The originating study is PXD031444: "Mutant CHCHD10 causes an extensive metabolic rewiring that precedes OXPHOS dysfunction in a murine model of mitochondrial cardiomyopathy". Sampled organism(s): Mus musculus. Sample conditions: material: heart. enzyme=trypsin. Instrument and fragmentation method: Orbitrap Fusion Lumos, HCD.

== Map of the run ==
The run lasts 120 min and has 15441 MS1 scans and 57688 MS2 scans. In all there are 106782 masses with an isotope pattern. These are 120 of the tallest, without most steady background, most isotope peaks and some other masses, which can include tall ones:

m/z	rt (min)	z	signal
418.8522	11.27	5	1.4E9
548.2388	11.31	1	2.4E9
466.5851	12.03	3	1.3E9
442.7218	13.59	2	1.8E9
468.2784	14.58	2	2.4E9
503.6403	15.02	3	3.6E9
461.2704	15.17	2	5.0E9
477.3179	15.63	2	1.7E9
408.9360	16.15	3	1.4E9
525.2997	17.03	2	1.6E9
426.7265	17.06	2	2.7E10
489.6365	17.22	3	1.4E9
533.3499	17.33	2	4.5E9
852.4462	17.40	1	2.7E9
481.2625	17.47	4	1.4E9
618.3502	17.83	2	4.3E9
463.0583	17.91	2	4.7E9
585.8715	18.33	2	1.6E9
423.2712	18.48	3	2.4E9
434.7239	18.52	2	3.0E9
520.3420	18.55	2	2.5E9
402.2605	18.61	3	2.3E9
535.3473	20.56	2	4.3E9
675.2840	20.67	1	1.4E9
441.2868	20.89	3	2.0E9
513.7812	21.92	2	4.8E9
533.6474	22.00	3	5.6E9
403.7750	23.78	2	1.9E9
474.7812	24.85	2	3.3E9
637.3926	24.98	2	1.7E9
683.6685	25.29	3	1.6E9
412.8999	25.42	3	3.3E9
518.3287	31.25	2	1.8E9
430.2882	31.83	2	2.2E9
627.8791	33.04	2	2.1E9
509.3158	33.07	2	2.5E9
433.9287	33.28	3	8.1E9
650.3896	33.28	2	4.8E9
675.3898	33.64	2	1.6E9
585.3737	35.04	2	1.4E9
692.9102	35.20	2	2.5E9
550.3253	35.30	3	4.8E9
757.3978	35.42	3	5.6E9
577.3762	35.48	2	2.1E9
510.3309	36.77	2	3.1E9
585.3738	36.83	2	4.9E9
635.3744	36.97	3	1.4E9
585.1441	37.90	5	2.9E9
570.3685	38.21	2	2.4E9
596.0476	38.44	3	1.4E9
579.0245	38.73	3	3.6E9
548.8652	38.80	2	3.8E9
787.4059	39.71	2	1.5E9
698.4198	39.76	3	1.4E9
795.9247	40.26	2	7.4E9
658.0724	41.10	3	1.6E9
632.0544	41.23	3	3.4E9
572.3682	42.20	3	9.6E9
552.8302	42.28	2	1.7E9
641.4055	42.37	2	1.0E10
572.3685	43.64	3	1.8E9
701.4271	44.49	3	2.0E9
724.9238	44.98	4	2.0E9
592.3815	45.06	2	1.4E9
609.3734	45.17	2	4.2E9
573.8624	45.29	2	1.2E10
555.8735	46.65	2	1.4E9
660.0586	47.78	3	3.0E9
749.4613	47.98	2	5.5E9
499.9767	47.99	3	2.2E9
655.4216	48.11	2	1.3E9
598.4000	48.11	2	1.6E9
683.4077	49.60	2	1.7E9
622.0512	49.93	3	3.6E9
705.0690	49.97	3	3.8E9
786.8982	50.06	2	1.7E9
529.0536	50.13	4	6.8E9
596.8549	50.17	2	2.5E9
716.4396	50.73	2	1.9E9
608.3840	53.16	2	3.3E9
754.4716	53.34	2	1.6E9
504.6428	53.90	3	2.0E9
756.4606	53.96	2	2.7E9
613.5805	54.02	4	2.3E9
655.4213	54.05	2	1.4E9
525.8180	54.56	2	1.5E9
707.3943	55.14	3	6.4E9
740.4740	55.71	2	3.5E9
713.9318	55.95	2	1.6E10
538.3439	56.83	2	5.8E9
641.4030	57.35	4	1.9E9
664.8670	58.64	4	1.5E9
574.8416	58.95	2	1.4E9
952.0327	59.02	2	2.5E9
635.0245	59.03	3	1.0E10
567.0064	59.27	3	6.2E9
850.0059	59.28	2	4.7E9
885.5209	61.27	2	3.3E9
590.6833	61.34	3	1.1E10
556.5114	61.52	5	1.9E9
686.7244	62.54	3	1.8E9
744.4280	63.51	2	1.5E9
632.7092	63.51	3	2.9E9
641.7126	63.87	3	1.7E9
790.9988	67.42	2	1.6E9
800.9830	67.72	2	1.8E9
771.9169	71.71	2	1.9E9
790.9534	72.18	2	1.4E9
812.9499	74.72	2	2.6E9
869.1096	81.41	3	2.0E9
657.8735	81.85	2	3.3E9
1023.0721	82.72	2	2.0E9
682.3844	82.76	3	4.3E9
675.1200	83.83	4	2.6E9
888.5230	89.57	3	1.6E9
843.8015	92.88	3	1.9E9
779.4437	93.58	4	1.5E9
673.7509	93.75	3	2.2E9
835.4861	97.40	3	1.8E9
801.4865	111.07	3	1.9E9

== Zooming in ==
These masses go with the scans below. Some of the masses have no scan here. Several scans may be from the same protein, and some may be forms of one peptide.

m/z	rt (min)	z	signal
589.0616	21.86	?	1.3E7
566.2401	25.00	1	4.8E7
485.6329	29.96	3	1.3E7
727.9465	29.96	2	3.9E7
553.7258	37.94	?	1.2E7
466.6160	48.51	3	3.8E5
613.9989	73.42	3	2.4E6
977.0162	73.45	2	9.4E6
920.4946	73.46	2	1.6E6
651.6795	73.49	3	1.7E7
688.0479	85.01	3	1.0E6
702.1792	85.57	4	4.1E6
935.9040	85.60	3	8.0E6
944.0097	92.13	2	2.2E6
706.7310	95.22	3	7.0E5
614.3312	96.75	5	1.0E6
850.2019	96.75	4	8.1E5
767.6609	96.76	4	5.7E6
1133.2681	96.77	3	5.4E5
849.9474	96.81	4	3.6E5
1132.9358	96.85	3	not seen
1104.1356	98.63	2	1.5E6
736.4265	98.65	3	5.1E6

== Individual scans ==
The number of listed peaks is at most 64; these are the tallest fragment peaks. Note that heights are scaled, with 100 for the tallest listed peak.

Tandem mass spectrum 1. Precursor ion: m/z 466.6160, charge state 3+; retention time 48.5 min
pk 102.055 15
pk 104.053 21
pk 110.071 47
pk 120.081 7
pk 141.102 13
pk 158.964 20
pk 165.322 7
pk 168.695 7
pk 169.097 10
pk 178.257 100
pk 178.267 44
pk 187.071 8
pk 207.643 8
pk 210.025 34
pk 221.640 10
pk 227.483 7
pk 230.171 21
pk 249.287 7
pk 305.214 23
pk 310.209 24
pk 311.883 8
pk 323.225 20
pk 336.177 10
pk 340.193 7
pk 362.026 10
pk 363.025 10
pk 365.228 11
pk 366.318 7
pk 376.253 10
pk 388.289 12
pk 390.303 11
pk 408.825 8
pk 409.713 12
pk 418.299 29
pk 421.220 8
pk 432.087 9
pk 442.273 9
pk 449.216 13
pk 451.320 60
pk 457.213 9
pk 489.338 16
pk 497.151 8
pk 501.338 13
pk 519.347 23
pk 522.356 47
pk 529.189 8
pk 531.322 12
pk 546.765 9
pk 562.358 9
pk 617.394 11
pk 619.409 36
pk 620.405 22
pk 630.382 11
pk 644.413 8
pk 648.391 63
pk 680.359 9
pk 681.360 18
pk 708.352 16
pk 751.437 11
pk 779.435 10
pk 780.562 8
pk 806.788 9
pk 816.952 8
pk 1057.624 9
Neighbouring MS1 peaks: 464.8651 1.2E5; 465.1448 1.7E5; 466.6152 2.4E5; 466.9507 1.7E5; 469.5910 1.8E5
Ion assignments: 451.320 -> y1, 522.356 -> y2, 619.409 -> y3, 310.209 -> y3++, 418.299 -> b1, 519.347 -> b2, 648.391 -> b3, 779.435 -> b4, 501.338 -> b2-H2O, 630.382 -> b3-H2O, 390.303 -> a1, 751.437 -> a4, 102.055 -> imm E, 104.053 -> imm M, 305.214 -> tag ion
Peptide matches:
1) (tmtpro)-LTEMPAK(tmtpro) | 0.99

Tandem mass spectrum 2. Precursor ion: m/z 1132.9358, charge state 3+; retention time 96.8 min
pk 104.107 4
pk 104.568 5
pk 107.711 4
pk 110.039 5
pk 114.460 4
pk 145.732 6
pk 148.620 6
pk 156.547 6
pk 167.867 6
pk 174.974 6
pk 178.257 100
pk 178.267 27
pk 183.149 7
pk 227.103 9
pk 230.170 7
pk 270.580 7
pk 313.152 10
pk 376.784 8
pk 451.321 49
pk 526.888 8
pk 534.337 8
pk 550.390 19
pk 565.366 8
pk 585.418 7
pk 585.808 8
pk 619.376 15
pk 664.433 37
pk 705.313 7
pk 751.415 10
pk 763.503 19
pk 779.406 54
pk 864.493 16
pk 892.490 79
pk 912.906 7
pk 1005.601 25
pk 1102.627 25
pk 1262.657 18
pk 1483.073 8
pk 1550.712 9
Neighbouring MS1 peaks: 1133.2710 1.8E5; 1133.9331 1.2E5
Ion assignments: 451.321 -> y1, 550.390 -> y2, 664.433 -> y3, 763.503 -> y4, 1005.601 -> y7, 619.376 -> b3, 779.406 -> b4, 892.490 -> b5, 1102.627 -> b7, 1262.657 -> b8, 751.415 -> a4, 864.493 -> a5, 227.103 -> internal PE, 313.152 -> internal PTN, 705.313 -> internal PETTEF
Peptide matches:
1) (tmtpro)-SNLC(cam)LPIC(cam)PTNPETTEFLGNAVNVK(tmtpro) | 0.90

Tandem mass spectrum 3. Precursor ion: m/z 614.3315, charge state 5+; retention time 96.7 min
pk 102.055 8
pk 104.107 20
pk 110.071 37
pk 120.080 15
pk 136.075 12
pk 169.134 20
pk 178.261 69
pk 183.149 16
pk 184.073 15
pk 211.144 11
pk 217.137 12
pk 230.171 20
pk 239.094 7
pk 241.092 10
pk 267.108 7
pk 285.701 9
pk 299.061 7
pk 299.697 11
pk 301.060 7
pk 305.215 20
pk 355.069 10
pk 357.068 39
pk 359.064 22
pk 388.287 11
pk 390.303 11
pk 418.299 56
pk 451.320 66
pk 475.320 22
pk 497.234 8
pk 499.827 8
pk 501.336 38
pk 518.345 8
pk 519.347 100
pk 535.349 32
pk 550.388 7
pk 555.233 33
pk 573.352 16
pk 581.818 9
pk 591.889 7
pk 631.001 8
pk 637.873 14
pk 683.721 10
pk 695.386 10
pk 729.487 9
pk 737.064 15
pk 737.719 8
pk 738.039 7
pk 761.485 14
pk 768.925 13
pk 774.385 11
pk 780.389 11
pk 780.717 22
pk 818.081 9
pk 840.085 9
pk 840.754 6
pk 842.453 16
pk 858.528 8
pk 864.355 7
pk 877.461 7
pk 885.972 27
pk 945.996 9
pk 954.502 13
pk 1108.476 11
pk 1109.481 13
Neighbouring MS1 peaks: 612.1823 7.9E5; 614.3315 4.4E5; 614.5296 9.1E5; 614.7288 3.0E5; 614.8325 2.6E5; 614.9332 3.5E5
Ion assignments: 451.320 -> y1, 550.388 -> y2, 761.485 -> y4, 573.352 -> y7++, 637.873 -> y8++, 695.386 -> y9++, 768.925 -> y10++, 842.453 -> y11++, 885.972 -> y12++, 954.502 -> y13++, 780.389 -> y17+++, 818.081 -> y18+++, 418.299 -> b1, 519.347 -> b2, 729.487 -> b4, 858.528 -> b5, 840.085 -> b19+++, 877.461 -> y12-NH3++, 945.996 -> y13-NH3++, 501.336 -> b2-H2O, 390.303 -> a1, 183.149 -> internal PL-CO, 211.144 -> internal PL, 102.055 -> imm E, 110.071 -> imm H, 120.080 -> imm F, 305.215 -> tag ion, 780.717 -> y17+++ isotope
Peptide matches:
1) (tmtpro)-LTPLEAC(cam)AHSFFDELRDPNVK(tmtpro) | 0.99

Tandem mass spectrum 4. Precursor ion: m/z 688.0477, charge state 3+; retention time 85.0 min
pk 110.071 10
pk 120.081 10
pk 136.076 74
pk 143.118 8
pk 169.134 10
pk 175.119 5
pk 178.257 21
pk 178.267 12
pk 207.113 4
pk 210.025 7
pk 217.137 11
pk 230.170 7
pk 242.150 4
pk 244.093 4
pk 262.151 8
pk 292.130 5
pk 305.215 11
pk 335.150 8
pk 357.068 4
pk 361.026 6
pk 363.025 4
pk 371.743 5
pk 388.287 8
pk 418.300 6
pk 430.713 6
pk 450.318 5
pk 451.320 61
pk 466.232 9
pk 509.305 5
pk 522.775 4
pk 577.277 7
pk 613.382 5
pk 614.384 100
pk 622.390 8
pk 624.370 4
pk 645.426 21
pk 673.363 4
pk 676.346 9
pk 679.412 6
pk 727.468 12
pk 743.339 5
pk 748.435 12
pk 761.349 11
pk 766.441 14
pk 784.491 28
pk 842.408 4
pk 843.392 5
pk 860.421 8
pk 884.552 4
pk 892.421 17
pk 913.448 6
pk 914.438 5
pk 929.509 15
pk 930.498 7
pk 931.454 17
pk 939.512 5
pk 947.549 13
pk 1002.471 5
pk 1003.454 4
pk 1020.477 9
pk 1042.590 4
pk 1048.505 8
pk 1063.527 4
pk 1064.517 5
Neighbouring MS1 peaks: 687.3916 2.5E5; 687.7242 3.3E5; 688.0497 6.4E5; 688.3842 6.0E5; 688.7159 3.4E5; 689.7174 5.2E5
Ion assignments: 451.320 -> y1, 614.384 -> y2, 727.468 -> y3, 784.491 -> y4, 947.549 -> y5, 761.349 -> b7, 860.421 -> b8, 931.454 -> b9, 743.339 -> b7-H2O, 842.408 -> b8-H2O, 843.392 -> b8-NH3, 913.448 -> b9-H2O, 914.438 -> b9-NH3, 217.137 -> a2, 242.150 -> internal AVA, 244.093 -> internal NE, 292.130 -> internal AYG, 136.076 -> imm Y, 305.215 -> tag ion
Peptide matches:
1) LMNETTAVALAYGIYK(tmtpro) | 0.99

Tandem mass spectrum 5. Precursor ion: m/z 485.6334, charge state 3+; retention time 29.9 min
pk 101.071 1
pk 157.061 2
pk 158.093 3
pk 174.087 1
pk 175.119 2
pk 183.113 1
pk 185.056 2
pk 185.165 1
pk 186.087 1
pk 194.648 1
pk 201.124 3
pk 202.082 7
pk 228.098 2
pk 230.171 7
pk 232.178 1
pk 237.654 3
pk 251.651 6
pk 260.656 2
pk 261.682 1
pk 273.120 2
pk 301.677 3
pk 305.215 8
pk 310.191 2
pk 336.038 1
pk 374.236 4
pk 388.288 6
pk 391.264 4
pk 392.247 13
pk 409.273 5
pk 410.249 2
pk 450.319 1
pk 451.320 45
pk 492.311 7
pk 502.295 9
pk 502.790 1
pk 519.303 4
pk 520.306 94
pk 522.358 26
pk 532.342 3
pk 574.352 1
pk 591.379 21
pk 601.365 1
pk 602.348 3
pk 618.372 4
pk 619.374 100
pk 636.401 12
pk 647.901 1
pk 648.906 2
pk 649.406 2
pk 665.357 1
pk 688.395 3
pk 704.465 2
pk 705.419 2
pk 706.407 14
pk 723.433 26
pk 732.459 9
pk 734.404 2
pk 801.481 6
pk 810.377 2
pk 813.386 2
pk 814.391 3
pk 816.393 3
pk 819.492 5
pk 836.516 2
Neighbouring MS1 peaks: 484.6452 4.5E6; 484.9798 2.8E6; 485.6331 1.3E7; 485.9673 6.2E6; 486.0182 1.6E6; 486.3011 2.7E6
Ion assignments: 451.320 -> y1, 522.358 -> y2, 261.682 -> y2++, 636.401 -> y3, 723.433 -> y4, 836.516 -> y5, 392.247 -> b1, 520.306 -> b2, 619.374 -> b3, 732.459 -> b4, 819.492 -> b5, 310.191 -> y3-NH3++, 705.419 -> y4-H2O, 706.407 -> y4-NH3, 410.249 -> y5-NH3++, 502.295 -> b2-H2O, 601.365 -> b3-H2O, 602.348 -> b3-NH3, 801.481 -> b5-H2O, 492.311 -> a2, 591.379 -> a3, 704.465 -> a4, 158.093 -> internal NA-CO, 174.087 -> internal SN-CO, 183.113 -> internal IS-H2O, 186.087 -> internal NA, 201.124 -> internal IS, 202.082 -> internal SN, 273.120 -> internal SNA, 101.071 -> imm Q, 305.215 -> tag ion
Peptide matches:
1) (tmtpro)-SQVISNAK(tmtpro) | 0.99

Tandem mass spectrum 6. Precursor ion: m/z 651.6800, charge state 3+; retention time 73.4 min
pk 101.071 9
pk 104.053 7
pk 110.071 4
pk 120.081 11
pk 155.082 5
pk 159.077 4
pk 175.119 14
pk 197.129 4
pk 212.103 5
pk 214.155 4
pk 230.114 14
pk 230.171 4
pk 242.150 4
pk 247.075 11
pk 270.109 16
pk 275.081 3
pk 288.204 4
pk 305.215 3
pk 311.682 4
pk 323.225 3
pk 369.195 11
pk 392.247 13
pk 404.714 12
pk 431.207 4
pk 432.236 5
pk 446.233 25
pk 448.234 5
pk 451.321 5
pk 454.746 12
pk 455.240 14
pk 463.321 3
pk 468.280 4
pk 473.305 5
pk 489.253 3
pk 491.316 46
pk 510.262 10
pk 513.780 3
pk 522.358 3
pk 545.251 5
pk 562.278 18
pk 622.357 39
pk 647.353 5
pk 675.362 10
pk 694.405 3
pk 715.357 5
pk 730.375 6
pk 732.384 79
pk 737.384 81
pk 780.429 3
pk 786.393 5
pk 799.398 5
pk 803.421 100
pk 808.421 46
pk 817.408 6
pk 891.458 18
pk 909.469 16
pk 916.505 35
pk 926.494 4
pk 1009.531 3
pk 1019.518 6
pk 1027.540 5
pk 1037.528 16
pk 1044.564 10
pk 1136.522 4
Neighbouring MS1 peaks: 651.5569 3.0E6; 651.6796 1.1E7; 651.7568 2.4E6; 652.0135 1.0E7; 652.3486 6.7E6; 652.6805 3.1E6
Ion assignments: 175.119 -> y1, 288.204 -> y2, 448.234 -> y3, 562.278 -> y4, 675.362 -> y5, 732.384 -> y6, 803.421 -> y7, 916.505 -> y8, 1044.564 -> y9, 392.247 -> b1, 491.316 -> b2, 622.357 -> b3, 737.384 -> b4, 808.421 -> b5, 909.469 -> b6, 1037.528 -> b7, 431.207 -> y3-NH3, 545.251 -> y4-NH3, 715.357 -> y6-NH3, 786.393 -> y7-NH3, 1027.540 -> y9-NH3, 473.305 -> b2-H2O, 891.458 -> b6-H2O, 1019.518 -> b7-H2O, 463.321 -> a2, 780.429 -> a5, 1009.531 -> a7, 212.103 -> internal TQ-H2O, 214.155 -> internal QI-CO, 230.114 -> internal TQ, 242.150 -> internal QI, 247.075 -> internal MD, 275.081 -> internal NC(cam), 101.071 -> imm Q, 104.053 -> imm M, 305.215 -> tag ion
Peptide matches:
1) (tmtpro)-SVMDATQIAGLNC(cam)LR | 0.99

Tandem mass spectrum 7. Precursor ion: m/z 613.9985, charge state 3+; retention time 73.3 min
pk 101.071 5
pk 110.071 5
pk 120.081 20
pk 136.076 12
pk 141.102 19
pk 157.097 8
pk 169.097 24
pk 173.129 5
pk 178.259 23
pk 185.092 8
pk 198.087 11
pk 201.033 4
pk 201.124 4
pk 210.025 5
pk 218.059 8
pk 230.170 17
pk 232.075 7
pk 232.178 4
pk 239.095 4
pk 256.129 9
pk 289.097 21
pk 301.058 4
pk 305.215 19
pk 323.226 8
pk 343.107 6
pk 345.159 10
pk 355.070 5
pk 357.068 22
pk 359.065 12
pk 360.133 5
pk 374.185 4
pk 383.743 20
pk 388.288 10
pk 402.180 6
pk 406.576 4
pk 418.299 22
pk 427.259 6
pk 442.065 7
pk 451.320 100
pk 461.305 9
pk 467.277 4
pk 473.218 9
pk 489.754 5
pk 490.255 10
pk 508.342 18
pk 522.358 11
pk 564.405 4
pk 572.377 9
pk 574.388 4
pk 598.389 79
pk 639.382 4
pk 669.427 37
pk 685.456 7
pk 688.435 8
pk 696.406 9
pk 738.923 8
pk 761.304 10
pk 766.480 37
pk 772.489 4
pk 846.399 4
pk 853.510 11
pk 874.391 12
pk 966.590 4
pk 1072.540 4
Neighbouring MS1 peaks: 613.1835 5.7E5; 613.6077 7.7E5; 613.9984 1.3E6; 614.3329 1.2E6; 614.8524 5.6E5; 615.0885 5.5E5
Ion assignments: 451.320 -> y1, 598.389 -> y2, 669.427 -> y3, 766.480 -> y4, 383.743 -> y4++, 853.510 -> y5, 427.259 -> y5++, 966.590 -> y6, 218.059 -> b2, 289.097 -> b3, 402.180 -> b4, 761.304 -> b7, 874.391 -> b8, 374.185 -> a4, 846.399 -> a8, 141.102 -> internal PA-CO, 157.097 -> internal SP-CO, 169.097 -> internal PA, 173.129 -> internal LS-CO, 185.092 -> internal SP, 201.124 -> internal LS, 232.075 -> internal C(cam)A, 256.129 -> internal SPA, 345.159 -> internal C(cam)AL, 360.133 -> internal QC(cam)A, 473.218 -> internal C(cam)ALQ, 101.071 -> imm Q, 120.081 -> imm F, 305.215 -> tag ion
Peptide matches:
1) GC(cam)ALQC(cam)AILSPAFK(tmtpro) | 0.99

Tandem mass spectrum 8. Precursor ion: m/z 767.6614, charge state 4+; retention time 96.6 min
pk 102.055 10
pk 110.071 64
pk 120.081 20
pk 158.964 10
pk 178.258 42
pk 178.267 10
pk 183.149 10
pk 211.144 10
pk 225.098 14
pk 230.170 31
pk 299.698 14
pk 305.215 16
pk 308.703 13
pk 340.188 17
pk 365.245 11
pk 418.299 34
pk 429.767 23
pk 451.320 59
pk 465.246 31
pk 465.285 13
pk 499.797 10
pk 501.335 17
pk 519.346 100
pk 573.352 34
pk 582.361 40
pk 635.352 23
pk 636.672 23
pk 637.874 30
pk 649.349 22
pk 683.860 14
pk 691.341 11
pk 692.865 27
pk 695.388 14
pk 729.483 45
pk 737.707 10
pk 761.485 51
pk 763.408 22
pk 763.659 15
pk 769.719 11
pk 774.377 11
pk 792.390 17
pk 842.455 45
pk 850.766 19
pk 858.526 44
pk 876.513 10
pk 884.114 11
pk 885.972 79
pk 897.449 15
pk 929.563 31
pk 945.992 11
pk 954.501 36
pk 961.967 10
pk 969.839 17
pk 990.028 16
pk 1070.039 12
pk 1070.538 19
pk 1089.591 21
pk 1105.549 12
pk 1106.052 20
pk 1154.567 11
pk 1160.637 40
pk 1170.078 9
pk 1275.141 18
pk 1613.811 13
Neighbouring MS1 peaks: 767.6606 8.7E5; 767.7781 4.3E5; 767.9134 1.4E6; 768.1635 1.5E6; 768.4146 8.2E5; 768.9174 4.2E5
Same neutral mass as scan 3, in a different charge state and at about the same time. Shared peaks include that scan's y1, y4, y7++, y8++, y9++, y11++, y12++ and y13++.
Ion assignments: 451.320 -> y1, 761.485 -> y4, 876.513 -> y5, 573.352 -> y7++, 637.874 -> y8++, 695.388 -> y9++, 842.455 -> y11++, 885.972 -> y12++, 954.501 -> y13++, 636.672 -> y13+++, 990.028 -> y14++, 1070.039 -> y15++, 1105.549 -> y16++, 1170.078 -> y17++, 1275.141 -> y19++, 884.114 -> y20+++, 418.299 -> b1, 519.346 -> b2, 729.483 -> b4, 858.526 -> b5, 929.563 -> b6, 1089.591 -> b7, 1160.637 -> b8, 649.349 -> b9++, 692.865 -> b10++, 897.449 -> b13++, 961.967 -> b14++, 769.719 -> b17+++, 945.992 -> y13-NH3++, 501.335 -> b2-H2O, 683.860 -> b10-H2O++, 763.408 -> p-NH3++++, 183.149 -> internal PL-CO, 211.144 -> internal PL, 225.098 -> internal HS, 340.188 -> internal PLE, 102.055 -> imm E, 110.071 -> imm H, 120.081 -> imm F, 305.215 -> tag ion, 763.659 -> p-NH3++++ isotope, 1070.538 -> y15++ isotope, 1106.052 -> y16++ isotope
Peptide matches:
1) (tmtpro)-LTPLEAC(cam)AHSFFDELRDPNVK(tmtpro) | 0.99

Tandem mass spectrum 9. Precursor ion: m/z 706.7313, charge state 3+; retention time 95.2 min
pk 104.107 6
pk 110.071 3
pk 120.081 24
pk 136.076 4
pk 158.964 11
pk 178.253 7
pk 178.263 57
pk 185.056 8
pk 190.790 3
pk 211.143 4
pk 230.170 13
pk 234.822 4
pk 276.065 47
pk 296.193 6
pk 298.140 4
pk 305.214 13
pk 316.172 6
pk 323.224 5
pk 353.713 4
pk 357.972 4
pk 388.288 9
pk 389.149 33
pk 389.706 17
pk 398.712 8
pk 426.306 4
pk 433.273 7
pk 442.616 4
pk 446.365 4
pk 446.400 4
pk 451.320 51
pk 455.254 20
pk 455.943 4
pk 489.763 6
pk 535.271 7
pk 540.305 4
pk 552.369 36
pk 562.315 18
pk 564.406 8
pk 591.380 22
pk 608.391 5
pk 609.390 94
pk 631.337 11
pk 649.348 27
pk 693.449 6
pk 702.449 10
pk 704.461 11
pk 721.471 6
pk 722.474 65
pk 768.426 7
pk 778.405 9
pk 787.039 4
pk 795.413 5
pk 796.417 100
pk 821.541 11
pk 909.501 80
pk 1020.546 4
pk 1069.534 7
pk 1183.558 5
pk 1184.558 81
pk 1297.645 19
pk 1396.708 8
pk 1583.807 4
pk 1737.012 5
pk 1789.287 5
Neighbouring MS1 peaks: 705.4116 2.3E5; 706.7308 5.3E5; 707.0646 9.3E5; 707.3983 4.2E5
Ion assignments: 451.320 -> y1, 552.369 -> y2, 609.390 -> y3, 722.474 -> y4, 821.541 -> y5, 433.273 -> b1, 562.315 -> b2, 649.348 -> b3, 796.417 -> b4, 909.501 -> b5, 1069.534 -> b6, 1184.558 -> b7, 1297.645 -> b8, 1396.708 -> b9, 591.380 -> y3-H2O, 296.193 -> y3-H2O++, 704.461 -> y4-H2O, 631.337 -> b3-H2O, 778.405 -> b4-H2O, 768.426 -> a4, 276.065 -> internal C(cam)D, 389.149 -> internal LC(cam)D, 120.081 -> imm F, 305.214 -> tag ion
Peptide matches:
1) (tmtpro)-QESFLC(cam)DLVIGTK(tmtpro) | 0.99

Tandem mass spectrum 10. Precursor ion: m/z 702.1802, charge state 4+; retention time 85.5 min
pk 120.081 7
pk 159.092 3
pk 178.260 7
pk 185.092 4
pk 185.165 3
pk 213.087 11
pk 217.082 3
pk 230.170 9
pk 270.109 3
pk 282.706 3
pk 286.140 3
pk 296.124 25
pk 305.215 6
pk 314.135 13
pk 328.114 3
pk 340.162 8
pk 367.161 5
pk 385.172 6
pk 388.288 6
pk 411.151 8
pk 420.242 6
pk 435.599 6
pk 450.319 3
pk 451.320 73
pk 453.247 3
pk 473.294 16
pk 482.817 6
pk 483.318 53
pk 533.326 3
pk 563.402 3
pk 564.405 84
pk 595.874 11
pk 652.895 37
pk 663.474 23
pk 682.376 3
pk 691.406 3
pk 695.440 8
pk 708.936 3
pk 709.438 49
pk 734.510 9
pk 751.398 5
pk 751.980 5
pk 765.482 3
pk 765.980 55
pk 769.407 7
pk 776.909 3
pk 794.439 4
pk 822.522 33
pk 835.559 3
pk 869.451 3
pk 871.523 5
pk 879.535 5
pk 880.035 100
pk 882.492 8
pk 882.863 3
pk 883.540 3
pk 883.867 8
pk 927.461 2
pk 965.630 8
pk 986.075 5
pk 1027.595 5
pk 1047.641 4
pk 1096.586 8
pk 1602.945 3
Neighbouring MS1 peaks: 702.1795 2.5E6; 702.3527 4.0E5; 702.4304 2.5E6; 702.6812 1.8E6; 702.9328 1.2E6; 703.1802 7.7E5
Ion assignments: 451.320 -> y1, 564.405 -> y2, 282.706 -> y2++, 663.474 -> y3, 734.510 -> y4, 835.559 -> y5, 1047.641 -> y7, 420.242 -> b1, 533.326 -> b2, 965.630 -> b3, 483.318 -> b3++, 595.874 -> b5++, 652.895 -> b6++, 709.438 -> b7++, 765.980 -> b8++, 822.522 -> b9++, 880.035 -> b10++, 986.075 -> b12++, 871.523 -> b10-NH3++, 1027.595 -> b13-H2O++, 185.092 -> internal DP-CO, 213.087 -> internal DP, 217.082 -> internal DT, 296.124 -> internal PDT-H2O, 314.135 -> internal PDT, 328.114 -> internal DPD, 340.162 -> internal PQN, 385.172 -> internal PDTA, 453.247 -> internal PQNL, 305.215 -> tag ion
Peptide matches:
1) (tmtpro)-DIK(tmtpro)PQNLLLDPDTAVLK(tmtpro) | 0.99

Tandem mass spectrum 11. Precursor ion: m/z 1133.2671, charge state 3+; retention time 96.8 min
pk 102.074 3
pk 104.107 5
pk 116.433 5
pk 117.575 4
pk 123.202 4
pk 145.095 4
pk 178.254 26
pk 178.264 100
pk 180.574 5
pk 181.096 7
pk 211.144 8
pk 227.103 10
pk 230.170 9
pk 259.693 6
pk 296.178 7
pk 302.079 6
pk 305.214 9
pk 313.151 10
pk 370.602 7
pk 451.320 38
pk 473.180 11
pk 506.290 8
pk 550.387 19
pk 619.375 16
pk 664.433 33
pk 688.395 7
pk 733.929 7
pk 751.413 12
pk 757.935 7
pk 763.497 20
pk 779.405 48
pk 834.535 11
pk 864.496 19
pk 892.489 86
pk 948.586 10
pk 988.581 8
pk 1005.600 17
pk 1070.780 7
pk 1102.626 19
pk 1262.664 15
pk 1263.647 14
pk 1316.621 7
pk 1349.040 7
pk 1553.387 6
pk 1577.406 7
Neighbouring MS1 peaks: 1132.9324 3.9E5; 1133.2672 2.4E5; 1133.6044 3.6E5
Ion assignments: 451.320 -> y1, 550.387 -> y2, 664.433 -> y3, 763.497 -> y4, 834.535 -> y5, 948.586 -> y6, 1005.600 -> y7, 506.290 -> b2, 619.375 -> b3, 779.405 -> b4, 892.489 -> b5, 1102.626 -> b7, 1262.664 -> b8, 988.581 -> y7-NH3, 751.413 -> a4, 864.496 -> a5, 211.144 -> internal LP, 227.103 -> internal PE, 313.151 -> internal PTN, 473.180 -> internal C(cam)PTN, 305.214 -> tag ion
Peptide matches:
1) (tmtpro)-SNLC(cam)LPIC(cam)PTNPETTEFLGNAVNVK(tmtpro) selected as M+1 | 0.95

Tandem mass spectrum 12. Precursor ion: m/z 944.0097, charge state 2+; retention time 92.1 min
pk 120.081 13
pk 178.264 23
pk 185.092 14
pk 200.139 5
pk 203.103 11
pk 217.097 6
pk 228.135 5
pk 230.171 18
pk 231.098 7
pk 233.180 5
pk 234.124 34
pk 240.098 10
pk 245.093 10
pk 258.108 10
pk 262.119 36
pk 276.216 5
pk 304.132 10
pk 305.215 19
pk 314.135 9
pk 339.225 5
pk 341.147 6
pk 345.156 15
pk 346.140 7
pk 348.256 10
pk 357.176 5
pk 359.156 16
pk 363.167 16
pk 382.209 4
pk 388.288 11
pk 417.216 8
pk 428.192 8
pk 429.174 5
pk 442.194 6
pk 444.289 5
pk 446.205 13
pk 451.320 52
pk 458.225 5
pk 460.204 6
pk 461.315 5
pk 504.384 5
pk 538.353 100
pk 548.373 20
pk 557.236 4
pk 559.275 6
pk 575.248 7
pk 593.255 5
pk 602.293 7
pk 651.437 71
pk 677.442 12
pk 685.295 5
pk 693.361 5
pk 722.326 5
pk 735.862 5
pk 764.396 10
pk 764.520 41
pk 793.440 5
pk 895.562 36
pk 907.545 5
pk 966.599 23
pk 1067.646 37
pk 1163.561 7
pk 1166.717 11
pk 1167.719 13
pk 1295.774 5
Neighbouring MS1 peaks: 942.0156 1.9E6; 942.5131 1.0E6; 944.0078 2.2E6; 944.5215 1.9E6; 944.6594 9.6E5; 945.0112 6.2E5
Ion assignments: 451.320 -> y1, 538.353 -> y2, 651.437 -> y3, 764.520 -> y4, 895.562 -> y5, 966.599 -> y6, 1067.646 -> y7, 1166.717 -> y8, 262.119 -> b2, 363.167 -> b3, 593.255 -> b5, 245.093 -> b2-NH3, 345.156 -> b3-H2O, 346.140 -> b3-NH3, 446.205 -> b4-H2O, 575.248 -> b5-H2O, 234.124 -> a2, 185.092 -> internal TT-H2O, 200.139 -> internal QV-CO, 203.103 -> internal TT, 228.135 -> internal QV, 231.098 -> internal TE, 240.098 -> internal EQ-H2O, 258.108 -> internal EQ, 304.132 -> internal TAM, 341.147 -> internal TEQ-H2O, 357.176 -> internal EQV, 359.156 -> internal TEQ, 417.216 -> internal TAML, 458.225 -> internal TEQV, 460.204 -> internal TTEQ, 120.081 -> imm F, 305.215 -> tag ion, 1167.719 -> y8 isotope
Peptide matches:
1) NFTTEQVTAMLLSK(tmtpro) | 0.90

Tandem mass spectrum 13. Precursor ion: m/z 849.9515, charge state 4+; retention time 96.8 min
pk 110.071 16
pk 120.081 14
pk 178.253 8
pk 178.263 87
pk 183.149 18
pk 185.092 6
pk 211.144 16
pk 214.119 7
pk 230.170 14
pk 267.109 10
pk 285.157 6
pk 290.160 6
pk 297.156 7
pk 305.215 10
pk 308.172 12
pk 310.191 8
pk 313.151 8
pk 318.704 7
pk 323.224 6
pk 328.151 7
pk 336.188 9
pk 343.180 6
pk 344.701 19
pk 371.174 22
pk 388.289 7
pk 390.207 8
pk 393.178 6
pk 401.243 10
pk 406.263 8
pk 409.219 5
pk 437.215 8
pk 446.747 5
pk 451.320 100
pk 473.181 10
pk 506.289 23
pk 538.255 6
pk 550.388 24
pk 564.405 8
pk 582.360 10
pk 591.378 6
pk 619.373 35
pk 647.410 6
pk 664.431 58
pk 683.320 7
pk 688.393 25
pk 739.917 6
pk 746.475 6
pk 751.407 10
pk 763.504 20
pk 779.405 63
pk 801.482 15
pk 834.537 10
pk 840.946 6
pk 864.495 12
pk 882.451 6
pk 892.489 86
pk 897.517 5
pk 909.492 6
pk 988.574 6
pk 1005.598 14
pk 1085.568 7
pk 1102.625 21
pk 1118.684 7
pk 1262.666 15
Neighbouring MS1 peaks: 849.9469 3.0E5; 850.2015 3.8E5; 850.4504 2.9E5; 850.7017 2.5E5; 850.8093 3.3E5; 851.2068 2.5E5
Same neutral mass as scan 2, in a different charge state and at about the same time. Recurring here: scan 2's b5, b7, b8, y1, y2, y3, y4 and y7.
Ion assignments: 451.320 -> y1, 550.388 -> y2, 664.431 -> y3, 763.504 -> y4, 834.537 -> y5, 1005.598 -> y7, 1118.684 -> y8, 506.289 -> b2, 619.373 -> b3, 779.405 -> b4, 892.489 -> b5, 1102.625 -> b7, 1262.666 -> b8, 647.410 -> y3-NH3, 746.475 -> y4-NH3, 988.574 -> y7-NH3, 739.917 -> y11-NH3++, 591.378 -> a3, 751.407 -> a4, 864.495 -> a5, 183.149 -> internal LP-CO, 211.144 -> internal LP, 214.119 -> internal VN, 285.157 -> internal LGN, 313.151 -> internal PTN, 328.151 -> internal PET, 371.174 -> internal C(cam)LP, 473.181 -> internal C(cam)PTN, 683.320 -> internal PIC(cam)PTN, 120.081 -> imm F, 305.215 -> tag ion
Peptide matches:
1) (tmtpro)-SNLC(cam)LPIC(cam)PTNPETTEFLGNAVNVK(tmtpro) | 0.99

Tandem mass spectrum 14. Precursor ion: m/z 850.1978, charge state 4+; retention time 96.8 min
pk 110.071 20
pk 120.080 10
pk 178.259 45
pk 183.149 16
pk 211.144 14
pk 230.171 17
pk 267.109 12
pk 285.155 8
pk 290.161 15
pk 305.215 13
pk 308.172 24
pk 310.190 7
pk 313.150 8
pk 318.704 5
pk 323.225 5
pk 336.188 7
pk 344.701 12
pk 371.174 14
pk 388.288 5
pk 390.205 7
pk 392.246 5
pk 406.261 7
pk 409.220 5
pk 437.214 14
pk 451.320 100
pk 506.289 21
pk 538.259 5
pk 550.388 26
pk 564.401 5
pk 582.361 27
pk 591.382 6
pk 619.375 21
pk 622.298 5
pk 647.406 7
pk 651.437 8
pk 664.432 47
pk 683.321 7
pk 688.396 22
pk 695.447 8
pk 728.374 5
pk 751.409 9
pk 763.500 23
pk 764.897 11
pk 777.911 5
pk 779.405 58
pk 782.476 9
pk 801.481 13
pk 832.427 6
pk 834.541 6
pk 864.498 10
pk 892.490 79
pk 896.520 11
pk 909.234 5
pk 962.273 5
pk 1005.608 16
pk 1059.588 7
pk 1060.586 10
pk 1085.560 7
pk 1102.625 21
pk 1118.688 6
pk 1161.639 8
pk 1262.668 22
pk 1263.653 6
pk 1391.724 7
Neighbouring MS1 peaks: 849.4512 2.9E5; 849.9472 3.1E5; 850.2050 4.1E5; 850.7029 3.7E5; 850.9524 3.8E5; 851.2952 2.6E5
Against scan 2, the neutral mass is about 0.98 Da heavier. Shared peaks include that scan's b5, b7, b8, y1, y2, y3, y4 and y7.
Ion assignments: 451.320 -> y1, 550.388 -> y2, 664.432 -> y3, 763.500 -> y4, 834.541 -> y5, 1005.608 -> y7, 1118.688 -> y8, 392.246 -> b1, 506.289 -> b2, 619.375 -> b3, 779.405 -> b4, 892.490 -> b5, 1102.625 -> b7, 1262.668 -> b8, 647.406 -> y3-NH3, 591.382 -> a3, 751.409 -> a4, 864.498 -> a5, 183.149 -> internal LP-CO, 211.144 -> internal LP, 285.155 -> internal LGN, 371.174 -> internal C(cam)LP, 390.205 -> internal EFL, 120.080 -> imm F, 305.215 -> tag ion
Peptide matches:
1) (tmtpro)-SNLC(cam)LPIC(cam)PTN(deam)PETTEFLGNAVNVK(tmtpro) | 0.80
2) (tmtpro)-SNLC(cam)LPIC(cam)PTNPETTEFLGNAVNVK(tmtpro) selected as M+1 | 0.10

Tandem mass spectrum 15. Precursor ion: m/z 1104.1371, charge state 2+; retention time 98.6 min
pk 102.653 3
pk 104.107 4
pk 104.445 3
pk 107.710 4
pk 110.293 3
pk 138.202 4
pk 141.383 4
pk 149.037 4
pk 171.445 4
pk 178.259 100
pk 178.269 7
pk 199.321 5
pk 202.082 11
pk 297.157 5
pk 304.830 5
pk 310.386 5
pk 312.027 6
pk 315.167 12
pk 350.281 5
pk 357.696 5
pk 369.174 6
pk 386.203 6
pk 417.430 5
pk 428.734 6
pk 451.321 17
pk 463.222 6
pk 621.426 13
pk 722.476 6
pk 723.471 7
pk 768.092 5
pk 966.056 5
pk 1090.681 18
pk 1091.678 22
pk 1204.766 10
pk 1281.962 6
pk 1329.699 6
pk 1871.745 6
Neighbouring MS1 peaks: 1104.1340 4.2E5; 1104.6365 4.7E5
Ion assignments: 451.321 -> y1, 621.426 -> y3, 722.476 -> y4, 1090.681 -> y8, 202.082 -> b2, 315.167 -> b3, 386.203 -> b4, 297.157 -> b3-H2O, 369.174 -> b4-NH3, 463.222 -> internal LAYD, 1091.678 -> y8 isotope
Peptide matches:
1) SNLAYDIVQLPTGLTGIK(tmtpro) | 0.90

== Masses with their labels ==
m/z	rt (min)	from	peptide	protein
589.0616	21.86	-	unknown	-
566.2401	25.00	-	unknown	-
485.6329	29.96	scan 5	(tmtpro)-SQVISNAK(tmtpro)	Hspa4
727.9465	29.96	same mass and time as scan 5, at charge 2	(tmtpro)-SQVISNAK(tmtpro)	Hspa4
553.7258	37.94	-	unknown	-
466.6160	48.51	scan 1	(tmtpro)-LTEMPAK(tmtpro)	Klhl31
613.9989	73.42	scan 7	GC(cam)ALQC(cam)AILSPAFK(tmtpro)	Hspa4 (or a close relative)
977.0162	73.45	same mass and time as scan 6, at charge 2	(tmtpro)-SVMDATQIAGLNC(cam)LR	Hspa4
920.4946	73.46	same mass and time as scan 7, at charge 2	GC(cam)ALQC(cam)AILSPAFK(tmtpro)	Hspa4 (or a close relative)
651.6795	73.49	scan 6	(tmtpro)-SVMDATQIAGLNC(cam)LR	Hspa4
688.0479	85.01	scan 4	LMNETTAVALAYGIYK(tmtpro)	Hspa4 (or a close relative)
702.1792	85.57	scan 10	(tmtpro)-DIK(tmtpro)PQNLLLDPDTAVLK(tmtpro)	Gsk3b
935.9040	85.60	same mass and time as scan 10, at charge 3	(tmtpro)-DIK(tmtpro)PQNLLLDPDTAVLK(tmtpro)	Gsk3b
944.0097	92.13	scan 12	NFTTEQVTAMLLSK(tmtpro)	Hspa4
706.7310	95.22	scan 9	(tmtpro)-QESFLC(cam)DLVIGTK(tmtpro)	Klhl31
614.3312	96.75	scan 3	(tmtpro)-LTPLEAC(cam)AHSFFDELRDPNVK(tmtpro)	Gsk3b
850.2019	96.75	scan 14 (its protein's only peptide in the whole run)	(tmtpro)-SNLC(cam)LPIC(cam)PTN(deam)PETTEFLGNAVNVK(tmtpro) (uncertain)	Ly6g2 (rests on one peptide)
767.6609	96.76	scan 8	(tmtpro)-LTPLEAC(cam)AHSFFDELRDPNVK(tmtpro)	Gsk3b
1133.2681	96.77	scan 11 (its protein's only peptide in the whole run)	(tmtpro)-SNLC(cam)LPIC(cam)PTNPETTEFLGNAVNVK(tmtpro) selected as M+1	Ly6g2 (rests on one peptide)
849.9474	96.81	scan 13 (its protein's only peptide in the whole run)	(tmtpro)-SNLC(cam)LPIC(cam)PTNPETTEFLGNAVNVK(tmtpro)	Ly6g2 (rests on one peptide)
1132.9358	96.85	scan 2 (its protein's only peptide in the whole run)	(tmtpro)-SNLC(cam)LPIC(cam)PTNPETTEFLGNAVNVK(tmtpro)	Ly6g2 (rests on one peptide)
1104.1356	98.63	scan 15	SNLAYDIVQLPTGLTGIK(tmtpro)	Hspa4
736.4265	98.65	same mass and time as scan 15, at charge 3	SNLAYDIVQLPTGLTGIK(tmtpro)	Hspa4

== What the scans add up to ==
- Scans 1 and 9: 2 peptides of Kelch-like protein 31 (Klhl31, Q8BWA5). These scans cover residues 68-80 and 348-354 of its 634 residues.
- Scans 3, 8 and 10: 2 peptides of Glycogen synthase kinase-3 beta (Gsk3b, Q9WV60). These scans cover residues 181-197 and 329-349 of its 420 residues.
- Scans 4, 5, 6, 7, 12 and 15: 6 peptides of Heat shock 70 kDa protein 4 (Hspa4, Q61316). These scans cover residues 54-61, 85-102, 111-124, 155-185 and 375-388 of its 841 residues. 2 of the peptides could also come from a close relative.